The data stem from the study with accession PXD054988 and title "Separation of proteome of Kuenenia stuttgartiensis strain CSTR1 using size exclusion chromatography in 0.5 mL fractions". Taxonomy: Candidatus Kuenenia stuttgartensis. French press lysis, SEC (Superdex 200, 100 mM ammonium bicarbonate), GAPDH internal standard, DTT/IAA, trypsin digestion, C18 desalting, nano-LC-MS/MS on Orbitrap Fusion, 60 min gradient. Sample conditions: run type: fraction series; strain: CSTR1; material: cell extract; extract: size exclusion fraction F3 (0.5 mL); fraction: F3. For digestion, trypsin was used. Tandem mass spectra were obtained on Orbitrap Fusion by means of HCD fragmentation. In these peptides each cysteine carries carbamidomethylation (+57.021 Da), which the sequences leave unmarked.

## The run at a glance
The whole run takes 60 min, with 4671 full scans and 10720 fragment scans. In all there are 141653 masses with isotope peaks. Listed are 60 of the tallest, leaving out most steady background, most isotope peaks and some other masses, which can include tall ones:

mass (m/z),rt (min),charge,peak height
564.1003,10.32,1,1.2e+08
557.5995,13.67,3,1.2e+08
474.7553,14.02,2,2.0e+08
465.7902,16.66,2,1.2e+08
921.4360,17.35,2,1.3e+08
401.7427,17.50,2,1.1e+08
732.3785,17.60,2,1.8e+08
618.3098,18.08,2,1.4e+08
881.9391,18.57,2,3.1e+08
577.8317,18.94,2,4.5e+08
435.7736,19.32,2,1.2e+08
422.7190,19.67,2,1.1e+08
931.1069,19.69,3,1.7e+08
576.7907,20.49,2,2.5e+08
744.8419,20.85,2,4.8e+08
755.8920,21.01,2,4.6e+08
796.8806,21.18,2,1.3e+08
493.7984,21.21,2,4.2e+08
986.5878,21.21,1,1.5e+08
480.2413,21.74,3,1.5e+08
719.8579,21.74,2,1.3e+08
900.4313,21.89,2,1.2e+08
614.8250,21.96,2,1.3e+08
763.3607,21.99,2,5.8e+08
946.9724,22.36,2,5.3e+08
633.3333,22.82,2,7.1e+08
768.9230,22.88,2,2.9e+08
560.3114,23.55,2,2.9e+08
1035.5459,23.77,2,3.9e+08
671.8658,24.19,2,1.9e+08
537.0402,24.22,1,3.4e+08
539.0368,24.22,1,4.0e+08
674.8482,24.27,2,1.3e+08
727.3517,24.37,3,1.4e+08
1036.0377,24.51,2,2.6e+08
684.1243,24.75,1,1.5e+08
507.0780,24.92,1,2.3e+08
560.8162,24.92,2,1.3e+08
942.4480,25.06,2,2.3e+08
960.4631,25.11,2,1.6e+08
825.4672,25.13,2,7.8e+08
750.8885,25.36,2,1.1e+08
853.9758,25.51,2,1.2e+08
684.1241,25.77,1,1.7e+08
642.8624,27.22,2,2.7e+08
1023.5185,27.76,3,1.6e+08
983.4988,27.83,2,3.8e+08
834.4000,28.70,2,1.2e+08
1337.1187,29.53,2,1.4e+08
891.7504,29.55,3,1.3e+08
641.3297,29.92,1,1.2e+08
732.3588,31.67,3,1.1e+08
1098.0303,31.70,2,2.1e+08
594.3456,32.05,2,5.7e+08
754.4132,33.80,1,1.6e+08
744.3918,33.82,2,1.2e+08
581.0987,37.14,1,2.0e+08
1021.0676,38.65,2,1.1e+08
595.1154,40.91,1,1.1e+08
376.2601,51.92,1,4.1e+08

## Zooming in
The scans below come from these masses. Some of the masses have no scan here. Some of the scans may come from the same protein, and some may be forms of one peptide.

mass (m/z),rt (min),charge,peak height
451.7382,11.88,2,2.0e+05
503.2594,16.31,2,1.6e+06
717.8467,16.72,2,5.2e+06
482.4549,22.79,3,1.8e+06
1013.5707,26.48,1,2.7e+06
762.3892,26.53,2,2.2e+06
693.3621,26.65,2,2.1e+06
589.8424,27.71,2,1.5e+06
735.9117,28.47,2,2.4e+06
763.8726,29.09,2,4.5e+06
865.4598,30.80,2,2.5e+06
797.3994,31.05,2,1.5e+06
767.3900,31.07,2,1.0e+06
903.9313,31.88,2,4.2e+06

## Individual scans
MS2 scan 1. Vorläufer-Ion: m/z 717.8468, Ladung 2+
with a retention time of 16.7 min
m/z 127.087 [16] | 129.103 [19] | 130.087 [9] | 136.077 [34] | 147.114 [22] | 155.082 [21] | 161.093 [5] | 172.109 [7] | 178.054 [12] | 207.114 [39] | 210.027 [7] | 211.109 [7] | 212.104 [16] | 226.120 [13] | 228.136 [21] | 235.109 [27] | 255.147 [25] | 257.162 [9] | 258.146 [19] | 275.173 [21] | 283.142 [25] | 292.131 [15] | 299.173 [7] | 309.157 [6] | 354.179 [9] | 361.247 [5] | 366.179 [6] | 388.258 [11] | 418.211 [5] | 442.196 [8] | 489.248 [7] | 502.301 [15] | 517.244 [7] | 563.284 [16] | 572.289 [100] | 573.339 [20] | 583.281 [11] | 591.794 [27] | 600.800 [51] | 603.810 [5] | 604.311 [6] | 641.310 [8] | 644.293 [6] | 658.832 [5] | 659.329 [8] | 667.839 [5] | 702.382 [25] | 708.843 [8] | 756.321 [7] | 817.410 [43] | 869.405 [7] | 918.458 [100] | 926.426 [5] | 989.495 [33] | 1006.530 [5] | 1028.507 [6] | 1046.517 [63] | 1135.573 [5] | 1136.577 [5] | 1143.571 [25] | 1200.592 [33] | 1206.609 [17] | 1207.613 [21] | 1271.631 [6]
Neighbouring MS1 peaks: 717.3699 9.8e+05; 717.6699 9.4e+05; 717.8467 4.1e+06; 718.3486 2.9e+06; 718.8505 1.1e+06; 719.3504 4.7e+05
Sequence: YAGPGATDEANIQK - 99%
Peak annotations: 127.087 internal GP-CO, 129.103 y1-H2O, 130.087 y1-NH3, 136.077 imm Y, 147.114 y1, 155.082 internal GP, 207.114 a2, 212.104 internal GPG, 226.120 internal AGP, 228.136 internal NI, 235.109 b2, 257.162 y2-H2O, 258.146 y2-NH3, 275.173 y2, 283.142 internal AGPG, 292.131 b3, 299.173 internal ANI, 388.258 y3, 442.196 internal PGATD, 489.248 a6, 502.301 y4, 517.244 b6, 563.284 y11-H2O++, 572.289 y11++, 573.339 y5, 591.794 y12-H2O++, 600.800 y12++, 702.382 y6, 708.843 precursor-H2O++, 817.410 y7, 918.458 y8, 989.495 y9, 1028.507 y10-H2O, 1046.517 y10, 1143.571 y11, 1200.592 y12, 1271.631 y13

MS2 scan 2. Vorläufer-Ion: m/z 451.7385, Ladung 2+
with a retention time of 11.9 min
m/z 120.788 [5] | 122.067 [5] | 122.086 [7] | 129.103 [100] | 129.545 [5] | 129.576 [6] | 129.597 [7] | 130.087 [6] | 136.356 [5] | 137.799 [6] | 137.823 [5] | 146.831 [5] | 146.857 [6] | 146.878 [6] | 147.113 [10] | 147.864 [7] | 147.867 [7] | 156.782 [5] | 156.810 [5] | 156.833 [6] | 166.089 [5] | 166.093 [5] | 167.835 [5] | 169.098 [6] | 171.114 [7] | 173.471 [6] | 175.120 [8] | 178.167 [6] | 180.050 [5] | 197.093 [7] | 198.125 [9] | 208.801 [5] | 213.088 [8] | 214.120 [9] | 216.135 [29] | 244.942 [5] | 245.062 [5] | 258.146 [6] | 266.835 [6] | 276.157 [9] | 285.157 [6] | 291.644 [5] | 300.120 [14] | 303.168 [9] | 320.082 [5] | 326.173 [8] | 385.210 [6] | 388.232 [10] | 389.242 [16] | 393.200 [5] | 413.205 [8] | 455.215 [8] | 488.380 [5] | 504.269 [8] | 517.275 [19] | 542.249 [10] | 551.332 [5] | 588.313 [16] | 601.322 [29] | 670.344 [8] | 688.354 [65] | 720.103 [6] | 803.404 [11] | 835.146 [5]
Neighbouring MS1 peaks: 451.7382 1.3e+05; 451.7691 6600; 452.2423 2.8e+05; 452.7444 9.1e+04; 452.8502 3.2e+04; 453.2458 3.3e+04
Sequence: VNTAEVNR - 90%
Peak annotations: 175.120 y1, 197.093 b2-NH3, 214.120 b2, 388.232 y3, 393.200 y7-H2O++, 517.275 y4, 588.313 y5, 803.404 y7

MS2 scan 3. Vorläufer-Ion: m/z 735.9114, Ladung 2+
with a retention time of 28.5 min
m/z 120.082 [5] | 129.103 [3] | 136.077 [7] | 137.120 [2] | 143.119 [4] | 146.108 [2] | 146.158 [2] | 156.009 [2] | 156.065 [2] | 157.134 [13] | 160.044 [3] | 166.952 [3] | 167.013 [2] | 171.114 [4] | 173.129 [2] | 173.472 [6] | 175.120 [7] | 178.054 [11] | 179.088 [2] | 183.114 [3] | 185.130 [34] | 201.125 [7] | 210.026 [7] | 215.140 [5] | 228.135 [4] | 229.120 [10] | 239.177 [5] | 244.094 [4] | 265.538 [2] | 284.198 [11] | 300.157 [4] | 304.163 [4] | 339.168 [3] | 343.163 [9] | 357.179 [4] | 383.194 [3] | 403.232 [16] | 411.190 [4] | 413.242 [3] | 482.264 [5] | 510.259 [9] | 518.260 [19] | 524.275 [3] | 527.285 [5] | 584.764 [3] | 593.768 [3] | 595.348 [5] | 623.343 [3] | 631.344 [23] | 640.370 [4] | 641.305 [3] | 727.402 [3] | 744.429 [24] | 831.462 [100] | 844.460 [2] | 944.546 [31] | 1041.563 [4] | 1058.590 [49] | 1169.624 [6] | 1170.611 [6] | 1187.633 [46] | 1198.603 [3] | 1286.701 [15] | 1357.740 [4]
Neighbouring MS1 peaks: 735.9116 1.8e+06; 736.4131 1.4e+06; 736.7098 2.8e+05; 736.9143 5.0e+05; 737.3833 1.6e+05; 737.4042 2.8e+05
Sequence: LAVENLSLIDVER - 99%
Peak annotations: 143.119 internal AV-CO, 157.134 a2, 171.114 internal AV, 173.129 internal LS-CO, 175.120 y1, 183.114 internal LS-H2O, 185.130 b2, 201.125 internal LS, 228.135 internal NL, 229.120 internal VE, 244.094 internal EN, 284.198 b3, 300.157 internal AVE, 304.163 y2, 339.168 internal ENL-H2O, 343.163 internal VEN, 357.179 internal ENL, 403.232 y3, 413.242 b4, 510.259 b5-NH3, 518.260 y4, 527.285 b5, 623.343 b6-NH3, 631.344 y5, 640.370 b6, 727.402 b7, 744.429 y6, 831.462 y7, 944.546 y8, 1041.563 y9-NH3, 1058.590 y9, 1169.624 y10-H2O, 1170.611 y10-NH3, 1187.633 y10, 1286.701 y11, 1357.740 y12

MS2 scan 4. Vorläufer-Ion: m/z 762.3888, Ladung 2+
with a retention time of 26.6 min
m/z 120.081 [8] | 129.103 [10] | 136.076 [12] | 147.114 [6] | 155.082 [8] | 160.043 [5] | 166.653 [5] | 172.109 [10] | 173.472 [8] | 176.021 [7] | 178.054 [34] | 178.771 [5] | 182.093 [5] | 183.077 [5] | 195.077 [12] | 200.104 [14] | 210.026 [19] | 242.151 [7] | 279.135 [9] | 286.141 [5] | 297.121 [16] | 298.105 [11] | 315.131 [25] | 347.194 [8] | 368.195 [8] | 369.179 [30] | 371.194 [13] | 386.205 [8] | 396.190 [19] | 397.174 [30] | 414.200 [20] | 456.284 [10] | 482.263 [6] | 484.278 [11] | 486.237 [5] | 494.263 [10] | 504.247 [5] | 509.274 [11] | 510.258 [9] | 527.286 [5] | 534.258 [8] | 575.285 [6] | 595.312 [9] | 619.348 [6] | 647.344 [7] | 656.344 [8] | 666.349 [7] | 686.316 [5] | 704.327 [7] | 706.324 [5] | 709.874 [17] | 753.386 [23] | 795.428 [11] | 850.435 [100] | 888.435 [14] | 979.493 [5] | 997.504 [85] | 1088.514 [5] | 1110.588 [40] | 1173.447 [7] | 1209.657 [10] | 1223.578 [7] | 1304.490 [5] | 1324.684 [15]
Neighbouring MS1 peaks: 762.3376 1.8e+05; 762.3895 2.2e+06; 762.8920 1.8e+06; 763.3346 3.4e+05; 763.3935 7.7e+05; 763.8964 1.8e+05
Sequence: QADVIFPSATFAEK - 99%
Peak annotations: 120.081 imm F, 129.103 y1-H2O, 147.114 y1, 172.109 a2, 182.093 b2-H2O, 183.077 b2-NH3, 200.104 b2, 286.141 internal ADV, 297.121 b3-H2O, 298.105 b3-NH3, 315.131 b3, 347.194 y3, 386.205 a4, 396.190 b4-H2O, 397.174 b4-NH3, 414.200 b4, 494.263 y4, 504.247 internal PSATF, 509.274 b5-H2O, 510.258 b5-NH3, 527.286 b5, 575.285 internal PSATFA, 595.312 y5, 656.344 b6-H2O, 666.349 y6, 753.386 y7, 850.435 y8, 979.493 y9-H2O, 997.504 y9, 1110.588 y10, 1209.657 y11, 1324.684 y12

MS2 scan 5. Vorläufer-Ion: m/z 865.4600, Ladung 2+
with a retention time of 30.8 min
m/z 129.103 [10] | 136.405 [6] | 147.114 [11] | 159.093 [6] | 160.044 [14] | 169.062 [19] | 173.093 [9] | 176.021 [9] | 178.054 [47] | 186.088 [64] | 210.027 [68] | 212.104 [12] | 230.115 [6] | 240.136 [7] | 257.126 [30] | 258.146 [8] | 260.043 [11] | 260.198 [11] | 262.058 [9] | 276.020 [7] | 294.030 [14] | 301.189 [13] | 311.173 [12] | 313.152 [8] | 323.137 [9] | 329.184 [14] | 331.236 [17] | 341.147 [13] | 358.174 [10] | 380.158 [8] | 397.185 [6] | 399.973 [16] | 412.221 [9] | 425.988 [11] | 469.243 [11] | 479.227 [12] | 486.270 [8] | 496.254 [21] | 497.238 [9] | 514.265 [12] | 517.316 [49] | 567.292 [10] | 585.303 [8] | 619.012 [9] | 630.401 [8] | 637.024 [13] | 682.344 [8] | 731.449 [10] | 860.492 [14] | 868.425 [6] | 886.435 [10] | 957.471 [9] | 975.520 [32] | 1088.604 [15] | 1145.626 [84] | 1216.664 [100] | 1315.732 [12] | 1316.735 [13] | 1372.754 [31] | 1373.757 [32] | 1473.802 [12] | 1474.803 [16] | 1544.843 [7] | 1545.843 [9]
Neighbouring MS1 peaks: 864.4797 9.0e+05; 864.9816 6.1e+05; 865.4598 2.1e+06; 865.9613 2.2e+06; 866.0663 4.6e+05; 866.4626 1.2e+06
Sequence: GQATGVAGLDETIWALK - 99%
Peak annotations: 129.103 y1-H2O, 147.114 y1, 159.093 imm W, 169.062 b2-NH3, 173.093 internal AT, 186.088 b2, 212.104 internal ATG-H2O, 230.115 internal ATG, 240.136 internal TGV-H2O, 257.126 b3, 258.146 internal TGV, 260.198 y2, 329.184 internal ATGV, 331.236 y3, 341.147 b4-NH3, 358.174 b4, 397.185 b5-H2O, 486.270 a6, 496.254 b6-H2O, 497.238 b6-NH3, 514.265 b6, 517.316 y4, 567.292 b7-H2O, 585.303 b7, 630.401 y5, 731.449 y6, 860.492 y7, 975.520 y8, 1088.604 y9, 1145.626 y10, 1216.664 y11, 1315.732 y12, 1316.735 y12 isotope, 1372.754 y13, 1373.757 y13 isotope, 1473.802 y14, 1474.803 y14 isotope, 1544.843 y15, 1545.843 y15 isotope

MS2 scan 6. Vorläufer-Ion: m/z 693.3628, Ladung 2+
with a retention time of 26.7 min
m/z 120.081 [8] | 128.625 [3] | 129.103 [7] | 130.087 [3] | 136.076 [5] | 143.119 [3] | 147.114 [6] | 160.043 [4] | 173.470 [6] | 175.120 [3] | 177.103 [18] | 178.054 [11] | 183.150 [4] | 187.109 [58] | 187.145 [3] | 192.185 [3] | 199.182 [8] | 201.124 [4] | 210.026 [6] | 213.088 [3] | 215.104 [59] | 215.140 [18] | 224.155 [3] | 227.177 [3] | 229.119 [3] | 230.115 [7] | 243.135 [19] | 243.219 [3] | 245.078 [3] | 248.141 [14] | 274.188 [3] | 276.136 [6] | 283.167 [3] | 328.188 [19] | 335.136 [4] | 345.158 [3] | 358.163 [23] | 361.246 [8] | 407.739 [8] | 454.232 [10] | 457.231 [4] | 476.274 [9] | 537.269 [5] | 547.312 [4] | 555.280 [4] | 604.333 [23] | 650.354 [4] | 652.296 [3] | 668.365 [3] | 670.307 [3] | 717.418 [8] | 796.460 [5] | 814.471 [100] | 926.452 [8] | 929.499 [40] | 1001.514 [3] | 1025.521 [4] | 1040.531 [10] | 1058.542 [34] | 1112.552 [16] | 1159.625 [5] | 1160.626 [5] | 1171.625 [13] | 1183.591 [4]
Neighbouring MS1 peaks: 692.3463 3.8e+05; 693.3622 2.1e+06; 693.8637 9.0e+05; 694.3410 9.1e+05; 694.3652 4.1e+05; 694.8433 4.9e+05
Sequence: DVIEDPLGADTIK - 99%
Peak annotations: 129.103 y1-H2O, 130.087 y1-NH3, 147.114 y1, 187.109 a2, 187.145 internal TI-CO, 213.088 internal DP, 215.104 b2, 215.140 internal TI, 243.135 internal IE, 245.078 internal ED, 328.188 b3, 358.163 internal IED, 361.246 y3, 407.739 y8++, 454.232 internal PLGAD, 457.231 b4, 476.274 y4, 547.312 y5, 555.280 internal PLGADT, 604.333 y6, 717.418 y7, 796.460 y8-H2O, 814.471 y8, 929.499 y9, 1040.531 y10-H2O, 1058.542 y10, 1171.625 y11

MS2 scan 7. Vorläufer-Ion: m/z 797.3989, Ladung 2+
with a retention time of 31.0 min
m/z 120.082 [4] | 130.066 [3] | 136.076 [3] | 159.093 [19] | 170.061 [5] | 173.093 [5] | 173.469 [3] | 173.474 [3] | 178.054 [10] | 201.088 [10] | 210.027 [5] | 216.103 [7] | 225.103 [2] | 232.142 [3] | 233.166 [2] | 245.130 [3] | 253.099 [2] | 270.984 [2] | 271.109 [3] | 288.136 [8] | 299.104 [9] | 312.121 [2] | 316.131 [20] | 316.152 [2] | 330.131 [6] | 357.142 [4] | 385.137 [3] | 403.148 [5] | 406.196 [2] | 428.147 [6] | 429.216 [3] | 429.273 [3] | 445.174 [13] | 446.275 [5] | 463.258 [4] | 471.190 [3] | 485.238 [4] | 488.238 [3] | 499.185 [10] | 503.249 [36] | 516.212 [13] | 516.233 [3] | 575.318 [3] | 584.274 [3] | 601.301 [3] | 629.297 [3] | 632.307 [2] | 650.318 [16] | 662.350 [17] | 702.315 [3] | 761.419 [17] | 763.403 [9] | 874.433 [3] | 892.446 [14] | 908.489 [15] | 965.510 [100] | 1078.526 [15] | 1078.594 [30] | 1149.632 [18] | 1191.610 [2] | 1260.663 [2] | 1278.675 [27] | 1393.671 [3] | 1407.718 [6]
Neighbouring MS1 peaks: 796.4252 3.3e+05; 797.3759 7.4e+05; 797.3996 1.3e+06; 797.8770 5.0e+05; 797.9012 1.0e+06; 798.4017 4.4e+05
Sequence: WEEAIGFVSETLGR - 99%
Peak annotations: 120.082 imm F, 159.093 imm W, 173.093 internal EA-CO, 201.088 internal EA, 232.142 y2, 288.136 a2, 312.121 internal EEA-H2O, 316.131 b2, 316.152 internal VSE, 330.131 internal EEA, 445.174 b3, 446.275 y4, 516.212 b4, 575.318 y5, 601.301 a5, 629.297 b5, 662.350 y6, 761.419 y7, 908.489 y8, 965.510 y9, 1078.594 y10, 1149.632 y11, 1260.663 y12-H2O, 1278.675 y12, 1407.718 y13

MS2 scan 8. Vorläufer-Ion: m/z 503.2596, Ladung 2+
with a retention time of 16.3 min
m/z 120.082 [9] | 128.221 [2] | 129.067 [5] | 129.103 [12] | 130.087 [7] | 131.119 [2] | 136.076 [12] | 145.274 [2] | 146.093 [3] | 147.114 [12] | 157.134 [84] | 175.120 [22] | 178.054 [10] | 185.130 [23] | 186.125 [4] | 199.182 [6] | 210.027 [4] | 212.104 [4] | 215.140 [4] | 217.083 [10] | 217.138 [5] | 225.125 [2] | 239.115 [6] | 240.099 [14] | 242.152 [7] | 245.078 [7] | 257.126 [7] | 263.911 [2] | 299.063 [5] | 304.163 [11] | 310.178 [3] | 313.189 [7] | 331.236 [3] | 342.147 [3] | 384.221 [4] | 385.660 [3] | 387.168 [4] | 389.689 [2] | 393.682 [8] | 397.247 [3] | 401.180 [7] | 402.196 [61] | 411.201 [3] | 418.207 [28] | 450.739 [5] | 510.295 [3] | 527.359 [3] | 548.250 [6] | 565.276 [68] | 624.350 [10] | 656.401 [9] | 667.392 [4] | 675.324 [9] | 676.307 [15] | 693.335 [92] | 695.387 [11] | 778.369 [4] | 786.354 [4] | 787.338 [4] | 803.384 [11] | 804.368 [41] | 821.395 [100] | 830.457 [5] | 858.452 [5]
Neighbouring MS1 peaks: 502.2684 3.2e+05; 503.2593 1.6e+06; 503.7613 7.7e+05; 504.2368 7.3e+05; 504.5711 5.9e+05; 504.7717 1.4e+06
Sequence: ALQQFNER - 99%
Peak annotations: 120.082 imm F, 157.134 a2, 175.120 y1, 185.130 b2, 242.152 internal LQ, 257.126 internal QQ, 304.163 y2, 313.189 b3, 401.180 y3-NH3, 402.196 y6-H2O++, 411.201 y6++, 418.207 y3, 548.250 y4-NH3, 565.276 y4, 675.324 y5-H2O, 676.307 y5-NH3, 693.335 y5, 803.384 y6-H2O, 804.368 y6-NH3, 821.395 y6

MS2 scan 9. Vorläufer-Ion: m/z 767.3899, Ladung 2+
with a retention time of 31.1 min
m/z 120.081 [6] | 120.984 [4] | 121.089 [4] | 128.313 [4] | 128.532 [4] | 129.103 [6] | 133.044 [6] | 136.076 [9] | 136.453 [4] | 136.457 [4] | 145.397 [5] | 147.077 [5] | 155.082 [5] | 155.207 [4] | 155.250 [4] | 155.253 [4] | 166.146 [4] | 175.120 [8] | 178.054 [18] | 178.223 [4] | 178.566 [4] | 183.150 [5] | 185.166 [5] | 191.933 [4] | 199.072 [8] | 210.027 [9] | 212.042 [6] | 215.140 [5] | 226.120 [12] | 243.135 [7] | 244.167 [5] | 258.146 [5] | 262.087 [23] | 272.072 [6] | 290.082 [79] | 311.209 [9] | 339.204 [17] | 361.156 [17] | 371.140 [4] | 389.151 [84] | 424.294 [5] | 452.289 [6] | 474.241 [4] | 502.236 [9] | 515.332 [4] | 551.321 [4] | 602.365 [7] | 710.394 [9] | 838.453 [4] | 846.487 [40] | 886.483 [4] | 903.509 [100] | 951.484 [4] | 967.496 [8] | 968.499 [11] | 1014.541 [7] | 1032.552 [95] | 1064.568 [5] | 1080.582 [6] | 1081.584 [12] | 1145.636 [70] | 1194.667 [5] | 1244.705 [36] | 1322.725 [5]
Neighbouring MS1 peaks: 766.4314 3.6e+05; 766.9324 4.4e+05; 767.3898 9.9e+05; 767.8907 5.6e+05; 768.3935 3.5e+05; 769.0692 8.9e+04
Sequence: CEVIEGPFSNLLR - 99%
Peak annotations: 120.081 imm F, 133.044 a1, 155.082 internal GP, 175.120 y1, 215.140 internal IE-CO, 243.135 internal IE, 262.087 a2, 272.072 b2-H2O, 290.082 b2, 361.156 a3, 371.140 b3-H2O, 389.151 b3, 474.241 a4, 502.236 b4, 515.332 y4, 602.365 y5, 846.487 y7, 886.483 y8-NH3, 903.509 y8, 1014.541 y9-H2O, 1032.552 y9, 1145.636 y10, 1244.705 y11

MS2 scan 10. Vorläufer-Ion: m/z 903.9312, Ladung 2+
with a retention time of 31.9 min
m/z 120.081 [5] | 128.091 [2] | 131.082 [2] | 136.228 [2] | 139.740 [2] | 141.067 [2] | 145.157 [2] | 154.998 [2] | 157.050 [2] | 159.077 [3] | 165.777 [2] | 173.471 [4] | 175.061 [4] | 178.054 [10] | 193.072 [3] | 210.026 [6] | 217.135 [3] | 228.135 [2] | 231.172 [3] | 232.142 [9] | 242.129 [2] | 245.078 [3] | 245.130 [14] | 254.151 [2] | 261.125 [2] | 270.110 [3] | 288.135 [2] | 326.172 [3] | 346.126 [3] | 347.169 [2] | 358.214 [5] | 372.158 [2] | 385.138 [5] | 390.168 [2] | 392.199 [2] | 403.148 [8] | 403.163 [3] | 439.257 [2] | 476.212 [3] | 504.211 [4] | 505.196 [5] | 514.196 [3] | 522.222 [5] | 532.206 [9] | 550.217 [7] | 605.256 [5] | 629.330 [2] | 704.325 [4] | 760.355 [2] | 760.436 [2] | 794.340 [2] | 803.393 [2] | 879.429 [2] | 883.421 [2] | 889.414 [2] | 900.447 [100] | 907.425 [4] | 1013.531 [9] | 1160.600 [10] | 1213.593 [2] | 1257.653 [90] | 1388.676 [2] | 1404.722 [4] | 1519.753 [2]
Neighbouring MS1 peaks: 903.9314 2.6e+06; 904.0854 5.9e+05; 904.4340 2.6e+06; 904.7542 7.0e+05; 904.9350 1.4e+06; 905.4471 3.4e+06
Sequence: GTEDFPFIPVVEEDGR - 99%
Peak annotations: 120.081 imm F, 131.082 a2, 141.067 b2-H2O, 159.077 b2, 217.135 internal FP-CO, 232.142 y2, 245.078 internal ED, 245.130 internal FP, 270.110 b3-H2O, 346.126 internal TED, 347.169 y3, 358.214 internal PFI, 385.138 b4-H2O, 392.199 internal FPF, 403.148 b4, 476.212 y4, 522.222 a5, 532.206 b5-H2O, 550.217 b5, 605.256 y5, 629.330 y11++, 704.325 y6, 794.340 b7, 803.393 y7, 879.429 a8, 883.421 y8-NH3, 889.414 b8-H2O, 900.447 y8, 907.425 b8, 1013.531 y9, 1160.600 y10, 1257.653 y11, 1404.722 y12, 1519.753 y13

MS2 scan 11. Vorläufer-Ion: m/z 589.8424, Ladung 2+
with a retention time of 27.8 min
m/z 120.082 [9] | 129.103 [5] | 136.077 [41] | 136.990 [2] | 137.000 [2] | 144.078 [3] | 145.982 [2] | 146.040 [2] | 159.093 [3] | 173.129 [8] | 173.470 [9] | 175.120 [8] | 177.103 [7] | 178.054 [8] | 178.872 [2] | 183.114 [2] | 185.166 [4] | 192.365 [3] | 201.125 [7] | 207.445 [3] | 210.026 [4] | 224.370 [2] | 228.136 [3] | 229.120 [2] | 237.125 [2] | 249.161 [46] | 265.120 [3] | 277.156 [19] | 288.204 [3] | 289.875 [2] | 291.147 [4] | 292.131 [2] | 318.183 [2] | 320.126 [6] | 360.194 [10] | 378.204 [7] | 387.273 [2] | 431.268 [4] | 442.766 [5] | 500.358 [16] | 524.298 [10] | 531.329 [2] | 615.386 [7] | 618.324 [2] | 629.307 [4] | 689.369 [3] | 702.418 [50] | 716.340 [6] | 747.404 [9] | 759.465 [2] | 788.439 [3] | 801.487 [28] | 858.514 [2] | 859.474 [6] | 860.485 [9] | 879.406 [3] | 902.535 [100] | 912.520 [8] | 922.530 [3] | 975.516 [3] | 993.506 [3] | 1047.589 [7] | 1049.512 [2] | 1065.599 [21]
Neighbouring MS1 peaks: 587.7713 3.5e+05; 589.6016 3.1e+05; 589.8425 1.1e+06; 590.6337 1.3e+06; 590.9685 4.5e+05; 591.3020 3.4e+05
Sequence: IYTVSDLVLR - 99%
Peak annotations: 136.077 imm Y, 173.129 internal TV-CO, 175.120 y1, 183.114 internal TV-H2O, 201.125 internal TV, 237.125 internal YT-CO, 249.161 a2, 265.120 internal YT, 277.156 b2, 288.204 y2, 360.194 b3-H2O, 378.204 b3, 387.273 y3, 442.766 y8-H2O++, 500.358 y4, 524.298 y9-H2O++, 615.386 y5, 702.418 y6, 801.487 y7, 902.535 y8, 1047.589 y9-H2O, 1065.599 y9
Likely co-fragmented peptide: EVPPNALGLYSYYQR/3 at m/z 590.63, with 229.120 b2, 629.307 y4, 716.340 y5, 879.406 y6, 1049.512 y8

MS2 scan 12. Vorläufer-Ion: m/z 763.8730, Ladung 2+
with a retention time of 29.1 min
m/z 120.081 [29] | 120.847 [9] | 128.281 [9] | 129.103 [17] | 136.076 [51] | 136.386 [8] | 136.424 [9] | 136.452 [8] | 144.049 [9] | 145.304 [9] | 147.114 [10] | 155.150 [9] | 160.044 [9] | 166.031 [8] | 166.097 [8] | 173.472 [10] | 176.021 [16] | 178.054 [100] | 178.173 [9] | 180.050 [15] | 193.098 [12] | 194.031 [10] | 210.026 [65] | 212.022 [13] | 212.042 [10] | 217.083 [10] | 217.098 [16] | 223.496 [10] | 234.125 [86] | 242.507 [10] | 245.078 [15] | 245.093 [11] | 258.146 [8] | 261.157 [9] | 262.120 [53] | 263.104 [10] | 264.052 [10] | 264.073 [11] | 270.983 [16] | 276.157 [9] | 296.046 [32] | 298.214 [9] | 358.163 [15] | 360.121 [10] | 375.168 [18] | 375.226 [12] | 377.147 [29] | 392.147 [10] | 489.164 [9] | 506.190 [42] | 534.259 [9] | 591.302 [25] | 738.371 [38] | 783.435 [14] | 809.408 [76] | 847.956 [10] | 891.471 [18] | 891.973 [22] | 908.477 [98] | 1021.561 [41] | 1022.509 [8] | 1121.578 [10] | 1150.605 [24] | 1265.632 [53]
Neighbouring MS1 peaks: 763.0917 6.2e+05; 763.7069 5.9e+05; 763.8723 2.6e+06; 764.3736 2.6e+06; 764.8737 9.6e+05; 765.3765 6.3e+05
Sequence: NFDEIVAFSEVEK - 99%
Peak annotations: 120.081 imm F, 129.103 y1-H2O, 147.114 y1, 217.083 internal SE, 234.125 a2, 245.078 internal DE, 245.093 b2-NH3, 258.146 y2-H2O, 262.120 b2, 263.104 internal FD, 276.157 y2, 358.163 internal DEI, 360.121 b3-NH3, 375.226 y3, 377.147 b3, 392.147 internal FDE, 489.164 b4-NH3, 506.190 b4, 591.302 y5, 738.371 y6, 809.408 y7, 908.477 y8, 1021.561 y9, 1150.605 y10, 1265.632 y11

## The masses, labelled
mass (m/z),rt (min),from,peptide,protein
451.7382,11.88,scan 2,VNTAEVNR,"Putative molybdopterin oxidoreductase, molybdopterin-containing subunit (Q1PWG5)"
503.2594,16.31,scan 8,ALQQFNER,dITP/XTP pyrophosphatase (A0A2C9CI57)
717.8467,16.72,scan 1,YAGPGATDEANIQK,dITP/XTP pyrophosphatase (A0A2C9CI57)
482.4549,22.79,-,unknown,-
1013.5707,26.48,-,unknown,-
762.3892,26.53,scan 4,QADVIFPSATFAEK,"Putative molybdopterin oxidoreductase, molybdopterin-containing subunit (Q1PWG5)"
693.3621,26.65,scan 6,DVIEDPLGADTIK,"Putative molybdopterin oxidoreductase, molybdopterin-containing subunit (Q1PWG5)"
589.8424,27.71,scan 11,IYTVSDLVLR,"Putative molybdopterin oxidoreductase, molybdopterin-containing subunit (Q1PWG5)"
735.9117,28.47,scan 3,LAVENLSLIDVER,"Putative molybdopterin oxidoreductase, molybdopterin-containing subunit (Q1PWG5)"
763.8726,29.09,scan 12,NFDEIVAFSEVEK,wzt
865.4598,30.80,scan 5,GQATGVAGLDETIWALK,wzt
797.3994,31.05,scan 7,WEEAIGFVSETLGR,"Putative molybdopterin oxidoreductase, molybdopterin-containing subunit (Q1PWG5)"
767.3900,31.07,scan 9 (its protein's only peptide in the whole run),CEVIEGPFSNLLR,exbB (rests on one peptide)
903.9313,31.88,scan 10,GTEDFPFIPVVEEDGR,dITP/XTP pyrophosphatase (A0A2C9CI57)

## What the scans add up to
- Scans 1, 8 and 10: 3 peptides of dITP/XTP pyrophosphatase (KsCSTR_42810, A0A2C9CI57, Kuenenia stuttgartiensis). These scans cover residues 40-55, 99-112 and 198-205 of its 213 residues.
- Scans 2, 3, 4, 6, 7 and 11: 6 peptides of Putative molybdopterin oxidoreductase, molybdopterin-containing subunit (KsCSTR_45640, Q1PWG5, Kuenenia stuttgartiensis). These scans cover residues 78-85, 293-306, 472-484, 513-525, 658-671 and 876-885 of its 890 residues.
- Scans 5 and 12: 2 peptides of Putative ATP-binding protein Wzt of ABC-transporter involved in LPS biosynthesis (wzt, Q1Q6Z5, Kuenenia stuttgartiensis). These scans cover residues 48-64 and 147-159 of its 439 residues.